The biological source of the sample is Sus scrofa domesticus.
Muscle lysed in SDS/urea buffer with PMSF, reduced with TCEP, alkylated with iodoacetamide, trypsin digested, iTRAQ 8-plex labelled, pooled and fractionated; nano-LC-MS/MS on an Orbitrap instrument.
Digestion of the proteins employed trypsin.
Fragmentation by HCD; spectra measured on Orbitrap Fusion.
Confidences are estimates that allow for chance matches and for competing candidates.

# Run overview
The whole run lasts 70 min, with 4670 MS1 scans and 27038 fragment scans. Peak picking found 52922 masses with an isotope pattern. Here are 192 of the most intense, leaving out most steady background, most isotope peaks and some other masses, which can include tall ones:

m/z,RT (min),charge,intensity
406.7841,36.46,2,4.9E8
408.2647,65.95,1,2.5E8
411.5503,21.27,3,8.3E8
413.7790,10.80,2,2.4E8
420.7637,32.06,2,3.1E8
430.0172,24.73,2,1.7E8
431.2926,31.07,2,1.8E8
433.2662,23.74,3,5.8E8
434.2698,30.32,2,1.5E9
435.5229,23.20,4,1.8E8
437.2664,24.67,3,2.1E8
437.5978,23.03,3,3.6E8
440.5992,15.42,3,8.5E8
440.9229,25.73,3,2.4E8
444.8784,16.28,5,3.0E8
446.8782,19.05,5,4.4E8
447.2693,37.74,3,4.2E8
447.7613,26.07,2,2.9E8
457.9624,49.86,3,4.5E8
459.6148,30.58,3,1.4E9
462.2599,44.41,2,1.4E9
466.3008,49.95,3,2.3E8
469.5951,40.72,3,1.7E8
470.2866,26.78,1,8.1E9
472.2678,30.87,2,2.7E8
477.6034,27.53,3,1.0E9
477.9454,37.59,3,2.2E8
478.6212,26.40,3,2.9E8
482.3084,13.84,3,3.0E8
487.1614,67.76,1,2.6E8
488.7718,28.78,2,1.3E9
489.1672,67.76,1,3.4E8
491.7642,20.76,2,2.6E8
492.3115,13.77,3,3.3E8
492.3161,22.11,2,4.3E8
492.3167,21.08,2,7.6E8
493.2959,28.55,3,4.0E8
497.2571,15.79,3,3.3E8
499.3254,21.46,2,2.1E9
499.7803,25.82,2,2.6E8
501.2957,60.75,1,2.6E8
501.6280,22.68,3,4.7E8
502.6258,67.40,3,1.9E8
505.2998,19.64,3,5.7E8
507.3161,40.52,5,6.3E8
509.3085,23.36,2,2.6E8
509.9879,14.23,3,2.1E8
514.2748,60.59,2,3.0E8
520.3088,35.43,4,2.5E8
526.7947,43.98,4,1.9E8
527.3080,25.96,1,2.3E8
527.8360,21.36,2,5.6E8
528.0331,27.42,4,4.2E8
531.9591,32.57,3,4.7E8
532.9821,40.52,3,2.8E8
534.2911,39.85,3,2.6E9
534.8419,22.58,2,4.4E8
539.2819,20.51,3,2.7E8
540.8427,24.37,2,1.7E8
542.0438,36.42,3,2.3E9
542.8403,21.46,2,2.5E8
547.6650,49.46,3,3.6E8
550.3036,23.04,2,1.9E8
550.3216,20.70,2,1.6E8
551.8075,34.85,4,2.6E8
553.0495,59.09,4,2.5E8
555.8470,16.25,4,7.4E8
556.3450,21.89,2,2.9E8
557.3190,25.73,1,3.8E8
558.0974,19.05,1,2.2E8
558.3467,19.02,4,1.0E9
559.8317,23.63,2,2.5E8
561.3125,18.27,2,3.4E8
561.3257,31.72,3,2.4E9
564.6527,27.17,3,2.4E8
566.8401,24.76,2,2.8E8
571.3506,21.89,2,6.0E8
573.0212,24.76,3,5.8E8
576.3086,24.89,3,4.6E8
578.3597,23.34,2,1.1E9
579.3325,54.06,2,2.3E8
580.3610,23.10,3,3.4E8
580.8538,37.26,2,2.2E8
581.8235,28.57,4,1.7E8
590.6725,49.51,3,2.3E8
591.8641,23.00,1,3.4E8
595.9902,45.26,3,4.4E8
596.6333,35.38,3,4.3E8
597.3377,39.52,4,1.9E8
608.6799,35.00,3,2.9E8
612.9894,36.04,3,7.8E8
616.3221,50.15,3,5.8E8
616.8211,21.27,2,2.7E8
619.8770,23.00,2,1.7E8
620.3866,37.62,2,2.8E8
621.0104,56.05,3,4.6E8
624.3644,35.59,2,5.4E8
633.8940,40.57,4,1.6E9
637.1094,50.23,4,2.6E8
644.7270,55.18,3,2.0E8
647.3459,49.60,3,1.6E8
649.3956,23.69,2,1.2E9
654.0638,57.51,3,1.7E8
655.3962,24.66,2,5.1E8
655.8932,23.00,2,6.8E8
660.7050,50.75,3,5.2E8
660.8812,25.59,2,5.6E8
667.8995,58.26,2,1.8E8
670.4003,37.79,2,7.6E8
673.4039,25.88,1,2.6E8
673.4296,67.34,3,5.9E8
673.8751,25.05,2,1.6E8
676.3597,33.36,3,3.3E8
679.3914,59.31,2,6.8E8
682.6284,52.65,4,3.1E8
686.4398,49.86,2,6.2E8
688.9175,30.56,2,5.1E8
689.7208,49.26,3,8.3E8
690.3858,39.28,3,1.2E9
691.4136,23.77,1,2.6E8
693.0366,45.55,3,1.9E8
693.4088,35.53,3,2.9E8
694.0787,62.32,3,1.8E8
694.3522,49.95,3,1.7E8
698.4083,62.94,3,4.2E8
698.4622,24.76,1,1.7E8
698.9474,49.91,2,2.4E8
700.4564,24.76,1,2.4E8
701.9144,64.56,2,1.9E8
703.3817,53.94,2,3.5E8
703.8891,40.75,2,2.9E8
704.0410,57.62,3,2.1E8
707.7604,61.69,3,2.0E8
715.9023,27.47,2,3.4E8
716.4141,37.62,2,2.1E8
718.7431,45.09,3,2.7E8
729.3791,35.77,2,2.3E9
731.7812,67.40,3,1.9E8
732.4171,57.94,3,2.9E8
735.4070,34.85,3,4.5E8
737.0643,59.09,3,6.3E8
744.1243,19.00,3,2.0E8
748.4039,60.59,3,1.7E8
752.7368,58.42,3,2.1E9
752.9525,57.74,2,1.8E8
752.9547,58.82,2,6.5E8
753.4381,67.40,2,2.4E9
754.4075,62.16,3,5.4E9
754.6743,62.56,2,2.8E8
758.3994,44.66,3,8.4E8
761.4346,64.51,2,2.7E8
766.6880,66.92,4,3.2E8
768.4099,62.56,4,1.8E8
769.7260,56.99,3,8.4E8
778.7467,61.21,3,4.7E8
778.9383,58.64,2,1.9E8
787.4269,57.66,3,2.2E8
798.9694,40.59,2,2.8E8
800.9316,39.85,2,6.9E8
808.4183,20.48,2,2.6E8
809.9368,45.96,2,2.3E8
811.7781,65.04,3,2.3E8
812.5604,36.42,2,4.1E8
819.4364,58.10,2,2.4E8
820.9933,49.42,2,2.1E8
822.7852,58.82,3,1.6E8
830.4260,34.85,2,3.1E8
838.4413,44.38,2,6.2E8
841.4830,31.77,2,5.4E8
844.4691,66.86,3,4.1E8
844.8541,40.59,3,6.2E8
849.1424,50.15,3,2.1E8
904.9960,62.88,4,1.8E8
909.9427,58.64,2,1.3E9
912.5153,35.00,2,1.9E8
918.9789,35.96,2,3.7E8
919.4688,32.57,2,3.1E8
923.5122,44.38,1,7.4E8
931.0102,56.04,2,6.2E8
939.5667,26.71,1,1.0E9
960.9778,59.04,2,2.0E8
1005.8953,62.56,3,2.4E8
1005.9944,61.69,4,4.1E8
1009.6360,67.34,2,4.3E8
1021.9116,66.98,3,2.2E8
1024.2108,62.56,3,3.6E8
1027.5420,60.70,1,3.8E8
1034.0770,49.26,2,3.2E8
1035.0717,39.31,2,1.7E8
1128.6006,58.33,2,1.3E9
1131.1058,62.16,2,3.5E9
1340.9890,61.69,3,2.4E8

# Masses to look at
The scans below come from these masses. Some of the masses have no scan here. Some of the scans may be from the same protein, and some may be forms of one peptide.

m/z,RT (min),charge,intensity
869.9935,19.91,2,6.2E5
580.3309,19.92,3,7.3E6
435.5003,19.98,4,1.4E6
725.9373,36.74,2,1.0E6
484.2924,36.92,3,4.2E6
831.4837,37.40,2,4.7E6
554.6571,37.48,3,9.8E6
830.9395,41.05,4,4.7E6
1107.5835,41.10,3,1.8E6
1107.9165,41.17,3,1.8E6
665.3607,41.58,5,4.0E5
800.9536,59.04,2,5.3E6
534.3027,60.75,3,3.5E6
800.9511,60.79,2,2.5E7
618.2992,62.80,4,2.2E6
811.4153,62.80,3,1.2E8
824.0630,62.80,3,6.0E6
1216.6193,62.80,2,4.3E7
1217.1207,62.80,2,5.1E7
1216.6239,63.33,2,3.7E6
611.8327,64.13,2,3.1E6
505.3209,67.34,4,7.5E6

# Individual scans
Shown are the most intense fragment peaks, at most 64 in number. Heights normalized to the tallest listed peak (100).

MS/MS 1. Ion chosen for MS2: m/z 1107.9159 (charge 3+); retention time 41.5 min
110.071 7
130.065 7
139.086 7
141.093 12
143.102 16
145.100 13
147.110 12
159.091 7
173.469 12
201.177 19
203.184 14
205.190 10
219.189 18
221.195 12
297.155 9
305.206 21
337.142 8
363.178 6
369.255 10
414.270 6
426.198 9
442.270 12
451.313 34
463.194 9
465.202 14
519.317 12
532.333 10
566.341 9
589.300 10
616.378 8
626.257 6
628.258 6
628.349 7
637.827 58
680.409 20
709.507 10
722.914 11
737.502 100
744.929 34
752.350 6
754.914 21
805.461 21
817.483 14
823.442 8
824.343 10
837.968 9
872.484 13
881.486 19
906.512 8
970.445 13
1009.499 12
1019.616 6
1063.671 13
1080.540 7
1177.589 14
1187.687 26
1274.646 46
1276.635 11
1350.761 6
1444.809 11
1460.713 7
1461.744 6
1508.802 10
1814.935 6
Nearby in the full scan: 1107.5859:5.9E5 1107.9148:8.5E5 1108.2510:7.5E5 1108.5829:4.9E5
Peak assignments: Imm-W = 159.091, internal PAQ = 297.155, b1++ = 369.255, internal PAQE = 426.198, y1 = 451.313, b5++ = 532.333, y2 = 566.341, y8++ = 589.300, b7++ = 616.378, y9++ = 637.827, b8++ = 680.409, a1 = 709.507, b1 = 737.502, b9++ = 744.929, y4 = 823.442, b10++ = 837.968, b11-H2O++ = 872.484, b11++ = 881.486, y6 = 1009.499, b5 = 1063.671, y7 = 1080.540, y8 = 1177.589, y9 = 1274.646, y11 = 1460.713
First choice: (itraq8)-K(itraq8)PGTAPAQEWSVGEPPAGEEQDK(itraq8) with an M+1 precursor
Assignment confidence: almost certain
Runners-up: none
Source protein: Myosin-binding protein C, slow-type (A0A480SD24)

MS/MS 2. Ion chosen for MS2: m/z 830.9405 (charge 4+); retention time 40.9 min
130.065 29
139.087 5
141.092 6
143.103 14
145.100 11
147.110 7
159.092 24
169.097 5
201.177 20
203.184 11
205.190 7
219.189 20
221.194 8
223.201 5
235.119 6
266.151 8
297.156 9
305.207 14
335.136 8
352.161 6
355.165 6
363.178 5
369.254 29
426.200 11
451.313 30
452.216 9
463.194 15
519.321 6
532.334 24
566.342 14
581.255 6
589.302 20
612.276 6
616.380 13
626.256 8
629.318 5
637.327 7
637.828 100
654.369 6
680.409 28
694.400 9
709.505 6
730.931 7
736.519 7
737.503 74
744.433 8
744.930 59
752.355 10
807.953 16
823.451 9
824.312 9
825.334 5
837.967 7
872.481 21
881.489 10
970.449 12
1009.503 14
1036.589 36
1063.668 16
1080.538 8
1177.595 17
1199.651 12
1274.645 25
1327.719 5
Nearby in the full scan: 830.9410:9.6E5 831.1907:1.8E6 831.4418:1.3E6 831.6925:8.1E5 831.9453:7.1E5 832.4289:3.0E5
Peak assignments: Imm-W = 159.092, internal AP = 169.097, internal PAQ = 297.156, b1++ = 369.254, y1 = 451.313, b5++ = 532.334, y2 = 566.342, internal PPAGEE = 581.255, y8++ = 589.302, internal PAQEW = 612.276, b7++ = 616.380, y9-NH3++ = 629.318, y9++ = 637.828, b8++ = 680.409, y3 = 694.400, a1 = 709.505, b1 = 737.503, b9++ = 744.930, y4 = 823.451, b10++ = 837.967, b11-H2O++ = 872.481, b11++ = 881.489, y6 = 1009.503, b5 = 1063.668, y7 = 1080.538, y8 = 1177.595, y9 = 1274.645
First choice: (itraq8)-K(itraq8)PGTAPAQEWSVGEPPAGEEQDK(itraq8)
Assignment confidence: almost certain
Runners-up: none
Source protein: Myosin-binding protein C, slow-type (A0A480SD24)

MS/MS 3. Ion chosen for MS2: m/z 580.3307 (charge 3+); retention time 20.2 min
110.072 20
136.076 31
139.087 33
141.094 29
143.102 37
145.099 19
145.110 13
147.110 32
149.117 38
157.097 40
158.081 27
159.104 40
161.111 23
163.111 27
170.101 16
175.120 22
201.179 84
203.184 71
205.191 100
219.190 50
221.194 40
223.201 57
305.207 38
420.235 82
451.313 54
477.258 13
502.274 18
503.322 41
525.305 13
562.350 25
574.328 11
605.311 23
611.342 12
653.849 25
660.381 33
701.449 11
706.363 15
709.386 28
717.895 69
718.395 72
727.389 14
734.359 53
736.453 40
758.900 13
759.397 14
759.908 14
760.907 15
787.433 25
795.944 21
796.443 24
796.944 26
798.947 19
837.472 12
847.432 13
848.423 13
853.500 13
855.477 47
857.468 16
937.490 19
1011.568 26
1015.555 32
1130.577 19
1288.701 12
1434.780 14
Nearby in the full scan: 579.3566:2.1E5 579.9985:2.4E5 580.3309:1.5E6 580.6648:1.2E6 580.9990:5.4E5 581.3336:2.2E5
Peak assignments: b1 = 420.235, y1 = 451.313, b2 = 477.258, b6++ = 502.274, y6++ = 503.322, precursor-H2O+++ = 574.328, b3 = 605.311, y9++ = 660.381, a4 = 706.363, b4 = 734.359, y4 = 736.453, b5 = 847.432, b9 = 1288.701
First choice: (itraq8)-N(deam)GQEIRPSTK(itraq8)
Assignment confidence: almost certain
Runners-up: none
Source protein: Myosin-binding protein C, slow-type (A0A480SD24)

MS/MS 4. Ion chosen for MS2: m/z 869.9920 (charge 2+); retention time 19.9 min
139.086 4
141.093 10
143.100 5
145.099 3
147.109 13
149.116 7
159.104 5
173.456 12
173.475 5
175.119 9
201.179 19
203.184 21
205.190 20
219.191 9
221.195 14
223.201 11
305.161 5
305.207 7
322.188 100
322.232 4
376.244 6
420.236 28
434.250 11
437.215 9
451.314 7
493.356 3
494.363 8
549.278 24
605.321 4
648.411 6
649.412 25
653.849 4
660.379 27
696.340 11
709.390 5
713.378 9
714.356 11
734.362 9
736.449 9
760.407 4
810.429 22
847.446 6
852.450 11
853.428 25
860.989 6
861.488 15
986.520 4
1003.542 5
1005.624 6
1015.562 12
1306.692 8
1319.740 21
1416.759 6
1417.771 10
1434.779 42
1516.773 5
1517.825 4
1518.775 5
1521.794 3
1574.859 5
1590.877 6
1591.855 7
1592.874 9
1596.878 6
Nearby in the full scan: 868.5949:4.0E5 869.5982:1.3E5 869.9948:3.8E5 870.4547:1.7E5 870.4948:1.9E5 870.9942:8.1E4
Same neutral mass as scan 3, in a different charge state and at about the same time. Shared peaks include scan 3's b1, b3, b4, b5, y1, y4 and y9++.
Peak assignments: b1 = 420.236, y1 = 451.314, b3 = 605.321, y9++ = 660.379, b4 = 734.362, y4 = 736.449, b5 = 847.446, precursor-H2O++ = 860.989, precursor-NH3++ = 861.488, b6-NH3 = 986.520, b6 = 1003.542, y6 = 1005.624, y9 = 1319.740
First choice: (itraq8)-N(deam)GQEIRPSTK(itraq8)
Assignment confidence: almost certain
Runners-up: none
Source protein: Myosin-binding protein C, slow-type (A0A480SD24)

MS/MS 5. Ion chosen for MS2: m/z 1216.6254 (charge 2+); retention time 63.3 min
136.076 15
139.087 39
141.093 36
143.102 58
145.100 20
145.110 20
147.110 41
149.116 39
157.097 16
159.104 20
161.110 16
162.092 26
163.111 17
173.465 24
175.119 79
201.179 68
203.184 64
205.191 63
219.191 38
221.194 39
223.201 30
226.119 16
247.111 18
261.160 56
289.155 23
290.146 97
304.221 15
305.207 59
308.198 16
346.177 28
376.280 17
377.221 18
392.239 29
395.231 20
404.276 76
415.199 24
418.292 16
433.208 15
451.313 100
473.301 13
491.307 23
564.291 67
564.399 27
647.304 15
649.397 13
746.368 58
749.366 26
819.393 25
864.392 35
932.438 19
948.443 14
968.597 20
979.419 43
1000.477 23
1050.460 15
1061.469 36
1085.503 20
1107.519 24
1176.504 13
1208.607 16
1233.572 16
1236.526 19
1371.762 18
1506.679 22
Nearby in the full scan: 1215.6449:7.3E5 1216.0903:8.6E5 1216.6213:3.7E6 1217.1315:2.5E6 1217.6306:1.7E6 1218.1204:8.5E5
Peak assignments: b1 = 392.239, y1 = 451.313, b3 = 564.291, y2 = 564.399, b5 = 749.366, b6 = 864.392, y6 = 968.597, b7 = 979.419, b8 = 1050.460, b10 = 1236.526
First choice: (itraq8)-SGDGQDDAGELDFSGLLK(itraq8)
Assignment confidence: almost certain
Runners-up: none
Source protein: Myosin-binding protein C, slow-type (A0A480SD24)

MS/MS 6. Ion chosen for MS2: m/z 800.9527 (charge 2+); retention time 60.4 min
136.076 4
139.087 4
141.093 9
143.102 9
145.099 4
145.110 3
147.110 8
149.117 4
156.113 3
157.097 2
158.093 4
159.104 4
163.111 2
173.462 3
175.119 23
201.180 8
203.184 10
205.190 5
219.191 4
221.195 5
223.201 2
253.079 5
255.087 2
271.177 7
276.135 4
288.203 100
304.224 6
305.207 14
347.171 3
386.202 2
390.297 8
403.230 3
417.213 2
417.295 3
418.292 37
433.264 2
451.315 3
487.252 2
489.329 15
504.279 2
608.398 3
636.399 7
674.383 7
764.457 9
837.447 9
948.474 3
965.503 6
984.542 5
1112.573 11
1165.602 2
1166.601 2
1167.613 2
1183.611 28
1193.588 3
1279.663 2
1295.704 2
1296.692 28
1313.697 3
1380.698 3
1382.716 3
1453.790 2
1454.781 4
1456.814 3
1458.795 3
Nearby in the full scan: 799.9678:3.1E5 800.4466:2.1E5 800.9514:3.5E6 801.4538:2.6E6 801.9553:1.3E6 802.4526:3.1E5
Peak assignments: Imm-Y = 136.076, y1-NH3 = 158.093, y1 = 175.119, y2-NH3 = 271.177, internal FQ = 276.135, y2 = 288.203, internal AFQ = 347.171, y3-NH3 = 386.202, a1 = 390.297, y3 = 403.230, b1 = 418.292, y4-NH3 = 487.252, b2 = 489.329, y4 = 504.279, b3 = 636.399, y6 = 674.383, b4 = 764.457, y7 = 837.447, y8-NH3 = 948.474, y8 = 965.503, b6 = 984.542, y9 = 1112.573, y10-H2O = 1165.602, y10-H2O iso1 = 1166.601, y10-H2O iso2 = 1167.613, y10 = 1183.611, b9-H2O = 1295.704, b9-NH3 = 1296.692, b9 = 1313.697
First choice: (itraq8)-IAFQYGITDLR
Assignment confidence: almost certain
Runners-up: none
Source protein: Myosin-binding protein C, slow-type (A0A480SD24)

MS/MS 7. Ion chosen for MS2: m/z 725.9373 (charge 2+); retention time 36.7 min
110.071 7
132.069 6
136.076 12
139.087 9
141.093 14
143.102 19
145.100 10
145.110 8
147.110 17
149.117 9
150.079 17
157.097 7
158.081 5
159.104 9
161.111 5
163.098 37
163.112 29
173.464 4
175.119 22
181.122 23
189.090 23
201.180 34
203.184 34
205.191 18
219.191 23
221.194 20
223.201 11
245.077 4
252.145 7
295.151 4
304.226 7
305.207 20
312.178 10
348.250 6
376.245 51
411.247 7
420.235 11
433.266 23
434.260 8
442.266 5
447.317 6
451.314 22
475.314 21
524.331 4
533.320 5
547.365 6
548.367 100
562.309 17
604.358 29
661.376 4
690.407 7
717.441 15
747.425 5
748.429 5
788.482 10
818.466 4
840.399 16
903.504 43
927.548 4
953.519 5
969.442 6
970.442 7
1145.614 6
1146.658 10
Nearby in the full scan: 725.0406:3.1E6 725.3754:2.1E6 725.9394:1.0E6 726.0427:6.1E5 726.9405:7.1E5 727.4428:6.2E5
Peak assignments: a1 = 348.250, b1 = 376.245, a2 = 447.317, y1 = 451.314, b2 = 475.314, y2 = 548.367, b3 = 604.358, b4 = 717.441, b5 = 788.482, b6 = 903.504
First choice: (itraq8)-AVELADPK(itraq8)
Assignment confidence: almost certain
Runners-up: none
Source protein: Myosin-binding protein C, slow-type (A0A480SD24)

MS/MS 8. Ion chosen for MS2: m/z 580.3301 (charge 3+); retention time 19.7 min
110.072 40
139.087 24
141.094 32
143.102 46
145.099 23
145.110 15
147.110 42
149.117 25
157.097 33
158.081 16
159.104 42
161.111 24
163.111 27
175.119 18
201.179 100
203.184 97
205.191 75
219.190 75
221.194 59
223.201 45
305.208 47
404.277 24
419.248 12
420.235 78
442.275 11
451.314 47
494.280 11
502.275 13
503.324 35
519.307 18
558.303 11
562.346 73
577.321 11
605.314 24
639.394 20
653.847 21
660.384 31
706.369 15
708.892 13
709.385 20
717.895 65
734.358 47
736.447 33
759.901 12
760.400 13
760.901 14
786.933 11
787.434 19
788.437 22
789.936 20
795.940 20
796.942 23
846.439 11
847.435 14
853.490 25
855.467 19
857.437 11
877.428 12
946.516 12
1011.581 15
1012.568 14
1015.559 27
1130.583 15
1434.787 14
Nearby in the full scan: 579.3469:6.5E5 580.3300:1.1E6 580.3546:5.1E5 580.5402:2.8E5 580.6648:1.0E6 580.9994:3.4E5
Same neutral mass as scan 4, in a different charge state and at about the same time. The peaks in common include that scan's b1, b3, b4, b5, y1, y4 and y9++.
Peak assignments: b1 = 420.235, y1 = 451.314, b6++ = 502.275, y6++ = 503.324, a3 = 577.321, b3 = 605.314, y3 = 639.394, y9++ = 660.384, b4 = 734.358, y4 = 736.447, b5 = 847.435
First choice: (itraq8)-N(deam)GQEIRPSTK(itraq8)
Assignment confidence: almost certain
Runners-up: none
Source protein: Myosin-binding protein C, slow-type (A0A480SD24)

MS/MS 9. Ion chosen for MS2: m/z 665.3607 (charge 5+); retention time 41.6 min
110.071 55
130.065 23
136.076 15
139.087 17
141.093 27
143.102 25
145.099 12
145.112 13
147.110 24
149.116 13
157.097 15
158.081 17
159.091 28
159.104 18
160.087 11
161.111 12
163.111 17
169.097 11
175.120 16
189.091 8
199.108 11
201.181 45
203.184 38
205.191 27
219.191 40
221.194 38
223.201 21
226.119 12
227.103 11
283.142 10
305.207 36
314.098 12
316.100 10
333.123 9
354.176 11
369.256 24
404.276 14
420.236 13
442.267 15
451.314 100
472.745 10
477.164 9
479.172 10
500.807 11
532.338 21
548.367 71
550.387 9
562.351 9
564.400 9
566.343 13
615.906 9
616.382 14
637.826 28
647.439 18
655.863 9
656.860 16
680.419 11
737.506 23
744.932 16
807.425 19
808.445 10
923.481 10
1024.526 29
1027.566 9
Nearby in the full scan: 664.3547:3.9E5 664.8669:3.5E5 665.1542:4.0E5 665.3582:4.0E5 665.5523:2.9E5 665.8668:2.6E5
Peak assignments: Imm-W = 159.091, internal PAG = 226.119, b1++ = 369.256, y1 = 451.314, b5++ = 532.338, y2 = 566.343, b7++ = 616.382, y9++ = 637.826, b1 = 737.506, b9++ = 744.932
First choice: (itraq8)-K(itraq8)PGTAPAQEWSVGEPPAGEEQDK(itraq8) with an M+2 precursor
Assignment confidence: more likely than not
Runners-up: none
Source protein: Myosin-binding protein C, slow-type (A0A480SD24), if the peptide is right

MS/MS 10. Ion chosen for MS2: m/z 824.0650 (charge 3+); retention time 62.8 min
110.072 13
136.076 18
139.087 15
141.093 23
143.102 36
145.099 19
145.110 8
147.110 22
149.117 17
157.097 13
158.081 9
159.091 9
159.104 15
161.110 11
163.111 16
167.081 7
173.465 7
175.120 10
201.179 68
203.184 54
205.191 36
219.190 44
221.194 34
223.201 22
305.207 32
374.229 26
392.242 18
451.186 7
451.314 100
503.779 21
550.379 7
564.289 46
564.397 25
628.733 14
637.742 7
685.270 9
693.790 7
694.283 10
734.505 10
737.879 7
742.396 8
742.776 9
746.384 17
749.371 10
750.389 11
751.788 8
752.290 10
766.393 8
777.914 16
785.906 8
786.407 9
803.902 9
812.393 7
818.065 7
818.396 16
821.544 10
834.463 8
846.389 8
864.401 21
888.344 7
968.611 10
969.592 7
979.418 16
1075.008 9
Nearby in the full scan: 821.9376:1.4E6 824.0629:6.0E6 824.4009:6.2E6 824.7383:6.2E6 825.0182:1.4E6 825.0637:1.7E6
Against scan 5, this peptide measures about 37.94 Da heavier. Shared peaks include scan 5's b1, b3, b5, b6, b7, y1, y2 and y6.
Peak assignments: b1 = 392.242, y1 = 451.314, b3 = 564.289, y2 = 564.397, y4 = 734.505, y11-NH3++ = 737.879, y11++ = 746.384, b5 = 749.371, y12++ = 803.902, precursor-H2O+++ = 818.065, precursor-NH3+++ = 818.396, y5 = 821.544, b6-H2O = 846.389, b6 = 864.401, y6 = 968.611, b7 = 979.418
First choice: (itraq8)-SGDGQDDAGELDFSGLLK(itraq8) and a calcium ion in place of two protons (+37.947 Da), position not fixed by the fragments
Assignment confidence: highly likely
Runners-up: none
Source protein: Myosin-binding protein C, slow-type (A0A480SD24)

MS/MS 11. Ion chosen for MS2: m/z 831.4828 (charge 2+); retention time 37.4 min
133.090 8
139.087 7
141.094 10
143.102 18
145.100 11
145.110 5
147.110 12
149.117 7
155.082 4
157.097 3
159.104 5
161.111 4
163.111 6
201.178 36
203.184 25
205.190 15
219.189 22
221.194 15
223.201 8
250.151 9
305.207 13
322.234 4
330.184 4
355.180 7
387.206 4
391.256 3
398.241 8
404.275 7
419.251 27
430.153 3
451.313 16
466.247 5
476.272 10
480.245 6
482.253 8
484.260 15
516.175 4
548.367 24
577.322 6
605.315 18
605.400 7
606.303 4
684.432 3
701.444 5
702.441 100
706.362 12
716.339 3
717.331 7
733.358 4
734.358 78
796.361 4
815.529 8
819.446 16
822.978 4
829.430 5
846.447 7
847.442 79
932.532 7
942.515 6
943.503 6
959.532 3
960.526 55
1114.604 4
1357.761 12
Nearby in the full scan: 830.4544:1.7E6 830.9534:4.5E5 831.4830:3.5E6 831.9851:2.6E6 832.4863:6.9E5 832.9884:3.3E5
Peak assignments: internal PG = 155.082, a1 = 391.256, b1 = 419.251, y1 = 451.313, b2 = 476.272, y2 = 548.367, a3 = 577.322, b3 = 605.315, y3 = 605.400, y4-H2O = 684.432, y4 = 702.441, a4 = 706.362, b4-H2O = 716.339, b4-NH3 = 717.331, b4 = 734.358, y5 = 815.529, a5 = 819.446, precursor-NH3++ = 822.978, b5-H2O = 829.430, b5 = 847.442, a6 = 932.532, b6-H2O = 942.515, b6-NH3 = 943.503, b6 = 960.526, b8 = 1114.604
First choice: (itraq8)-NGEEIIPGPK(itraq8)
Assignment confidence: almost certain
Runners-up: none
Source protein: Myosin-binding protein C, slow-type (A0A480SD24)

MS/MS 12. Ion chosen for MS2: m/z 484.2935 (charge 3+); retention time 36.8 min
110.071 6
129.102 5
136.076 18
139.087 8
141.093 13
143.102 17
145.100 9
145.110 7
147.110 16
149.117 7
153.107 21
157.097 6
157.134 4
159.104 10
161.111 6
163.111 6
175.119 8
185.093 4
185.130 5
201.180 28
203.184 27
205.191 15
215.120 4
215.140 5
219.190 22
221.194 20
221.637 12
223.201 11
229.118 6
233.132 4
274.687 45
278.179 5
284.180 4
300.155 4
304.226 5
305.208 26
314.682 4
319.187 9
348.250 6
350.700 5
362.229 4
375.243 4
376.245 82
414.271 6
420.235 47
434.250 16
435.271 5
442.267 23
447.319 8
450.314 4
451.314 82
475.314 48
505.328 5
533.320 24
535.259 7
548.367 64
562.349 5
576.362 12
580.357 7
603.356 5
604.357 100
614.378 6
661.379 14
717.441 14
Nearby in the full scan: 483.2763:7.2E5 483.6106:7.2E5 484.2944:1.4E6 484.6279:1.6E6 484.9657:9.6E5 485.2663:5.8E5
Same neutral mass as scan 7, at another charge and at about the same time. Recurring here: that scan's b1, b2, b3, b4, y1 and y2.
Peak assignments: internal VE = 229.118, y2++ = 274.687, internal LAD = 300.155, cleaved tag = 305.208, a1 = 348.250, b1 = 376.245, a2 = 447.319, y1 = 451.314, b2 = 475.314, y2 = 548.367, a3 = 576.362, b3 = 604.357, b4 = 717.441
First choice: (itraq8)-AVELADPK(itraq8)
Assignment confidence: almost certain
Runners-up: none
Source protein: Myosin-binding protein C, slow-type (A0A480SD24)

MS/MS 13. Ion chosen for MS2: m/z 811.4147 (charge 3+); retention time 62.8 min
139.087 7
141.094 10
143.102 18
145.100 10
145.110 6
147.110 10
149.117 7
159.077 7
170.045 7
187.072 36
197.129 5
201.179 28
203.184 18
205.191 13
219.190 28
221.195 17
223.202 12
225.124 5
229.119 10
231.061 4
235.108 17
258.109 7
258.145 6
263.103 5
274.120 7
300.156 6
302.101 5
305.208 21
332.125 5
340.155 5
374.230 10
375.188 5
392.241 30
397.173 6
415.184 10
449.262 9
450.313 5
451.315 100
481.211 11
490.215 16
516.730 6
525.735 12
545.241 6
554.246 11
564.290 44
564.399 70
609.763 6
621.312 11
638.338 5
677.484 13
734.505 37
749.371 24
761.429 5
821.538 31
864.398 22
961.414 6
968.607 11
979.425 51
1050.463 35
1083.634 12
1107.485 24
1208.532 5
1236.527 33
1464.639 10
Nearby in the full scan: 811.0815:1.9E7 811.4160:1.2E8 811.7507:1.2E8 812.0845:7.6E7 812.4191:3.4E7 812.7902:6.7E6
Same neutral mass as scan 5, at another charge. The peaks in common include that scan's b5, b6, b7, b8, b10, y1, y2 and y6.
Peak assignments: internal DA-CO = 159.077, internal DA = 187.072, internal LD = 229.119, internal DD = 231.061, internal FS = 235.108, internal AGE = 258.109, internal SGL = 258.145, internal DF = 263.103, internal GEL = 300.156, b1 = 392.241, internal GELD = 415.184, b2 = 449.262, y1 = 451.315, b3 = 564.290, y2 = 564.399, b4 = 621.312, y3 = 677.484, y4 = 734.505, b5 = 749.371, y5 = 821.538, b6 = 864.398, b7-H2O = 961.414, y6 = 968.607, b7 = 979.425, b8 = 1050.463, y7 = 1083.634, b9 = 1107.485, a10 = 1208.532, b10 = 1236.527, b12 = 1464.639
First choice: (itraq8)-SGDGQDDAGELDFSGLLK(itraq8)
Assignment confidence: almost certain
Runners-up: none
Source protein: Myosin-binding protein C, slow-type (A0A480SD24)

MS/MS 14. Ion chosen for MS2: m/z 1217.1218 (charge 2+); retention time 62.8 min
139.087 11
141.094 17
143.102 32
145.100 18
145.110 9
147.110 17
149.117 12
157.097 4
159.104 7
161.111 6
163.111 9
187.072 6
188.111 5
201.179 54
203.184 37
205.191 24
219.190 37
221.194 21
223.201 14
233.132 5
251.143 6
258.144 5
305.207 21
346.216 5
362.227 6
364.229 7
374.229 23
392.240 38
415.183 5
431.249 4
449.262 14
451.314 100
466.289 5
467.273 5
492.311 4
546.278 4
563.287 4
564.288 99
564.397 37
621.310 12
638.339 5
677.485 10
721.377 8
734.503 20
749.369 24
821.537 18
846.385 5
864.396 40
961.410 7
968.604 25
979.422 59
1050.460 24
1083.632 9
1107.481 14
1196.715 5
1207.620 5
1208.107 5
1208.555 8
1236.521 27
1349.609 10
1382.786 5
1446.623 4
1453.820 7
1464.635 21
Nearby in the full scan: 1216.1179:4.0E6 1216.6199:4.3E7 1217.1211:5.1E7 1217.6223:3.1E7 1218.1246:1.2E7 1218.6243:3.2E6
Peak assignments: internal DA = 187.072, internal SGL = 258.144, b1 = 392.240, internal GELD = 415.183, b2-H2O = 431.249, b2 = 449.262, y1 = 451.314, b3-H2O = 546.278, b3 = 564.288, y2 = 564.397, b4 = 621.310, y3 = 677.485, a5 = 721.377, y4 = 734.503, b5 = 749.369, y5 = 821.537, b6-H2O = 846.385, b6 = 864.396, b7-H2O = 961.410, y6 = 968.604, b7 = 979.422, b8 = 1050.460, y7 = 1083.632, b9 = 1107.481, y8 = 1196.715, precursor-H2O++ = 1207.620, precursor-NH3++ = 1208.107, b10 = 1236.521, b11 = 1349.609, y10 = 1382.786, b12-H2O = 1446.623, y11 = 1453.820, b12 = 1464.635
First choice: (itraq8)-SGDGQDDAGELDFSGLLK(itraq8) with an M+1 precursor
Assignment confidence: almost certain
Runners-up: none
Source protein: Myosin-binding protein C, slow-type (A0A480SD24)

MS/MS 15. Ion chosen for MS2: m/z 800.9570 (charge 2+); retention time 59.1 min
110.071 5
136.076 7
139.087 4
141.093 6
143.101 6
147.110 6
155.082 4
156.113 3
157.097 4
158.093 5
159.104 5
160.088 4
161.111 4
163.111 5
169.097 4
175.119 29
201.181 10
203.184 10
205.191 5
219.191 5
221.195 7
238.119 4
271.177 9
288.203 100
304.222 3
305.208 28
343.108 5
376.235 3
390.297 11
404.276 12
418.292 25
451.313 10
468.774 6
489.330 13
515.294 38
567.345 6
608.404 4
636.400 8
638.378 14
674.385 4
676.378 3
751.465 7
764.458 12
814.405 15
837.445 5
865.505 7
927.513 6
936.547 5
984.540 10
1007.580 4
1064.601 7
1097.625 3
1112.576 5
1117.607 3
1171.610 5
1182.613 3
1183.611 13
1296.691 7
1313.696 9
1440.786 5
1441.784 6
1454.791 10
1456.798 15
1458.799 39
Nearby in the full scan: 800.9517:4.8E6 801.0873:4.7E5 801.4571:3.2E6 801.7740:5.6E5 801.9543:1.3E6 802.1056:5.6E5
Same precursor as scan 6. Recurring here: that scan's b6, b9, y1, y2, y6, y7, y9 and y10.
Peak assignments: Imm-Y = 136.076, y1-NH3 = 158.093, y1 = 175.119, y2-NH3 = 271.177, y2 = 288.203, a1 = 390.297, b1 = 418.292, b2 = 489.330, a3 = 608.404, b3 = 636.400, y6 = 674.385, b4 = 764.458, y7 = 837.445, b5 = 927.513, b6 = 984.540, b7 = 1097.625, y9 = 1112.576, y10 = 1183.611, b9-NH3 = 1296.691, b9 = 1313.696
First choice: (itraq8)-IAFQYGITDLR
Assignment confidence: almost certain
Runners-up: none
Source protein: Myosin-binding protein C, slow-type (A0A480SD24)
Another precursor seems to contribute: (itraq8)-VYAINAAGVGPASLPSDPATAR, charge 3, m/z 801.44; its peaks: y5 = 515.294, b2 = 567.345, b3 = 638.378, b4 = 751.465, y8 = 814.405, b5 = 865.505, b6 = 936.547, b7 = 1007.580, b8 = 1064.601, y12 = 1182.613

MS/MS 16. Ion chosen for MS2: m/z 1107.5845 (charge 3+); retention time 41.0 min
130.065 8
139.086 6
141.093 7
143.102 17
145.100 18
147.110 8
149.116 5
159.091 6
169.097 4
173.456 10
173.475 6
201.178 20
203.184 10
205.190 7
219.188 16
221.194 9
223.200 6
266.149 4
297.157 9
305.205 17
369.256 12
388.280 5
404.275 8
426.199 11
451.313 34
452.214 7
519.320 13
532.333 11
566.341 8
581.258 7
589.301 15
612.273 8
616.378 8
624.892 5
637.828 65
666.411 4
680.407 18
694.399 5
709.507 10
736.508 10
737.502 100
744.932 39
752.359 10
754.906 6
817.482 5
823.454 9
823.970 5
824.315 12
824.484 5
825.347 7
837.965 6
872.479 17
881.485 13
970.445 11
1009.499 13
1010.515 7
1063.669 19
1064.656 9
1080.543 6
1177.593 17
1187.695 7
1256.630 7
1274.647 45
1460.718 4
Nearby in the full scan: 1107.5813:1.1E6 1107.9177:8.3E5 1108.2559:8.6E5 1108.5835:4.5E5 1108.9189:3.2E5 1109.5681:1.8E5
The same neutral mass as scan 2, in a different charge state and at about the same time. Recurring here: that scan's y3, y4, y6, y7, y8, y8++, y9 and y9++.
Peak assignments: Imm-W = 159.091, internal AP = 169.097, internal PPA = 266.149, b1++ = 369.256, internal PAQE = 426.199, y1 = 451.313, internal PPAGE = 452.214, b5++ = 532.333, y2 = 566.341, y8++ = 589.301, internal PAQEW = 612.273, b7++ = 616.378, y9++ = 637.828, b8++ = 680.407, y3 = 694.399, a1 = 709.507, b1 = 737.502, b9++ = 744.932, y4 = 823.454, b10++ = 837.965, b11-H2O++ = 872.479, b11++ = 881.485, y6 = 1009.499, b5 = 1063.669, y7 = 1080.543, y8 = 1177.593, y9-H2O = 1256.630, y9 = 1274.647, y11 = 1460.718
First choice: (itraq8)-K(itraq8)PGTAPAQEWSVGEPPAGEEQDK(itraq8)
Assignment confidence: almost certain
Runners-up: none
Source protein: Myosin-binding protein C, slow-type (A0A480SD24)

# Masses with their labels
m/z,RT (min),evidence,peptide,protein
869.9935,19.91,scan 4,(itraq8)-N(deam)GQEIRPSTK(itraq8),"Myosin-binding protein C, slow-type (A0A480SD24)"
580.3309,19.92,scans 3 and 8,(itraq8)-N(deam)GQEIRPSTK(itraq8),"Myosin-binding protein C, slow-type (A0A480SD24)"
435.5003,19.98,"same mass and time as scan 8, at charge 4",(itraq8)-N(deam)GQEIRPSTK(itraq8),"Myosin-binding protein C, slow-type (A0A480SD24)"
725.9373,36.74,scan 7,(itraq8)-AVELADPK(itraq8),"Myosin-binding protein C, slow-type (A0A480SD24)"
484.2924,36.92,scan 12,(itraq8)-AVELADPK(itraq8),"Myosin-binding protein C, slow-type (A0A480SD24)"
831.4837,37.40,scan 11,(itraq8)-NGEEIIPGPK(itraq8),"Myosin-binding protein C, slow-type (A0A480SD24)"
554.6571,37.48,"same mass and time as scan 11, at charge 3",(itraq8)-NGEEIIPGPK(itraq8),"Myosin-binding protein C, slow-type (A0A480SD24)"
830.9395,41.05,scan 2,(itraq8)-K(itraq8)PGTAPAQEWSVGEPPAGEEQDK(itraq8),"Myosin-binding protein C, slow-type (A0A480SD24)"
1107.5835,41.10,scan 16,(itraq8)-K(itraq8)PGTAPAQEWSVGEPPAGEEQDK(itraq8),"Myosin-binding protein C, slow-type (A0A480SD24)"
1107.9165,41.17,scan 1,(itraq8)-K(itraq8)PGTAPAQEWSVGEPPAGEEQDK(itraq8) with an M+1 precursor,"Myosin-binding protein C, slow-type (A0A480SD24)"
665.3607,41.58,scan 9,(itraq8)-K(itraq8)PGTAPAQEWSVGEPPAGEEQDK(itraq8) with an M+2 precursor (uncertain),"Myosin-binding protein C, slow-type (A0A480SD24), if the peptide is right"
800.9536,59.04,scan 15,(itraq8)-IAFQYGITDLR,"Myosin-binding protein C, slow-type (A0A480SD24)"
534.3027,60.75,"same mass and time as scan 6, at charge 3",(itraq8)-IAFQYGITDLR,"Myosin-binding protein C, slow-type (A0A480SD24)"
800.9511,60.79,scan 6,(itraq8)-IAFQYGITDLR,"Myosin-binding protein C, slow-type (A0A480SD24)"
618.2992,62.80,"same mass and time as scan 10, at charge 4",(itraq8)-SGDGQDDAGELDFSGLLK(itraq8) with a calcium ion in place of two protons (+37.947 Da) (unlocalised),"Myosin-binding protein C, slow-type (A0A480SD24)"
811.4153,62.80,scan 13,(itraq8)-SGDGQDDAGELDFSGLLK(itraq8),"Myosin-binding protein C, slow-type (A0A480SD24)"
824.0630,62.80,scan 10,(itraq8)-SGDGQDDAGELDFSGLLK(itraq8) with a calcium ion in place of two protons (+37.947 Da); the site is not settled,"Myosin-binding protein C, slow-type (A0A480SD24)"
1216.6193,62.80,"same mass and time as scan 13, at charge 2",(itraq8)-SGDGQDDAGELDFSGLLK(itraq8),"Myosin-binding protein C, slow-type (A0A480SD24)"
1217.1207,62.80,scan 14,(itraq8)-SGDGQDDAGELDFSGLLK(itraq8) with an M+1 precursor,"Myosin-binding protein C, slow-type (A0A480SD24)"
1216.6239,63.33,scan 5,(itraq8)-SGDGQDDAGELDFSGLLK(itraq8),"Myosin-binding protein C, slow-type (A0A480SD24)"
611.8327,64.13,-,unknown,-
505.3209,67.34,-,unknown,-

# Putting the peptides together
- Scans 1, 2, 3, 4, 5, 6, 7, 8, 10, 11, 12, 13, 14, 15 and 16: 6 peptides of Myosin-binding protein C, slow-type (A0A480SD24). These scans cover residues 54-76, 205-222, 252-262, 300-307, 315-324 and 404-413 of its 1150 residues. Scan 9 may belong here too.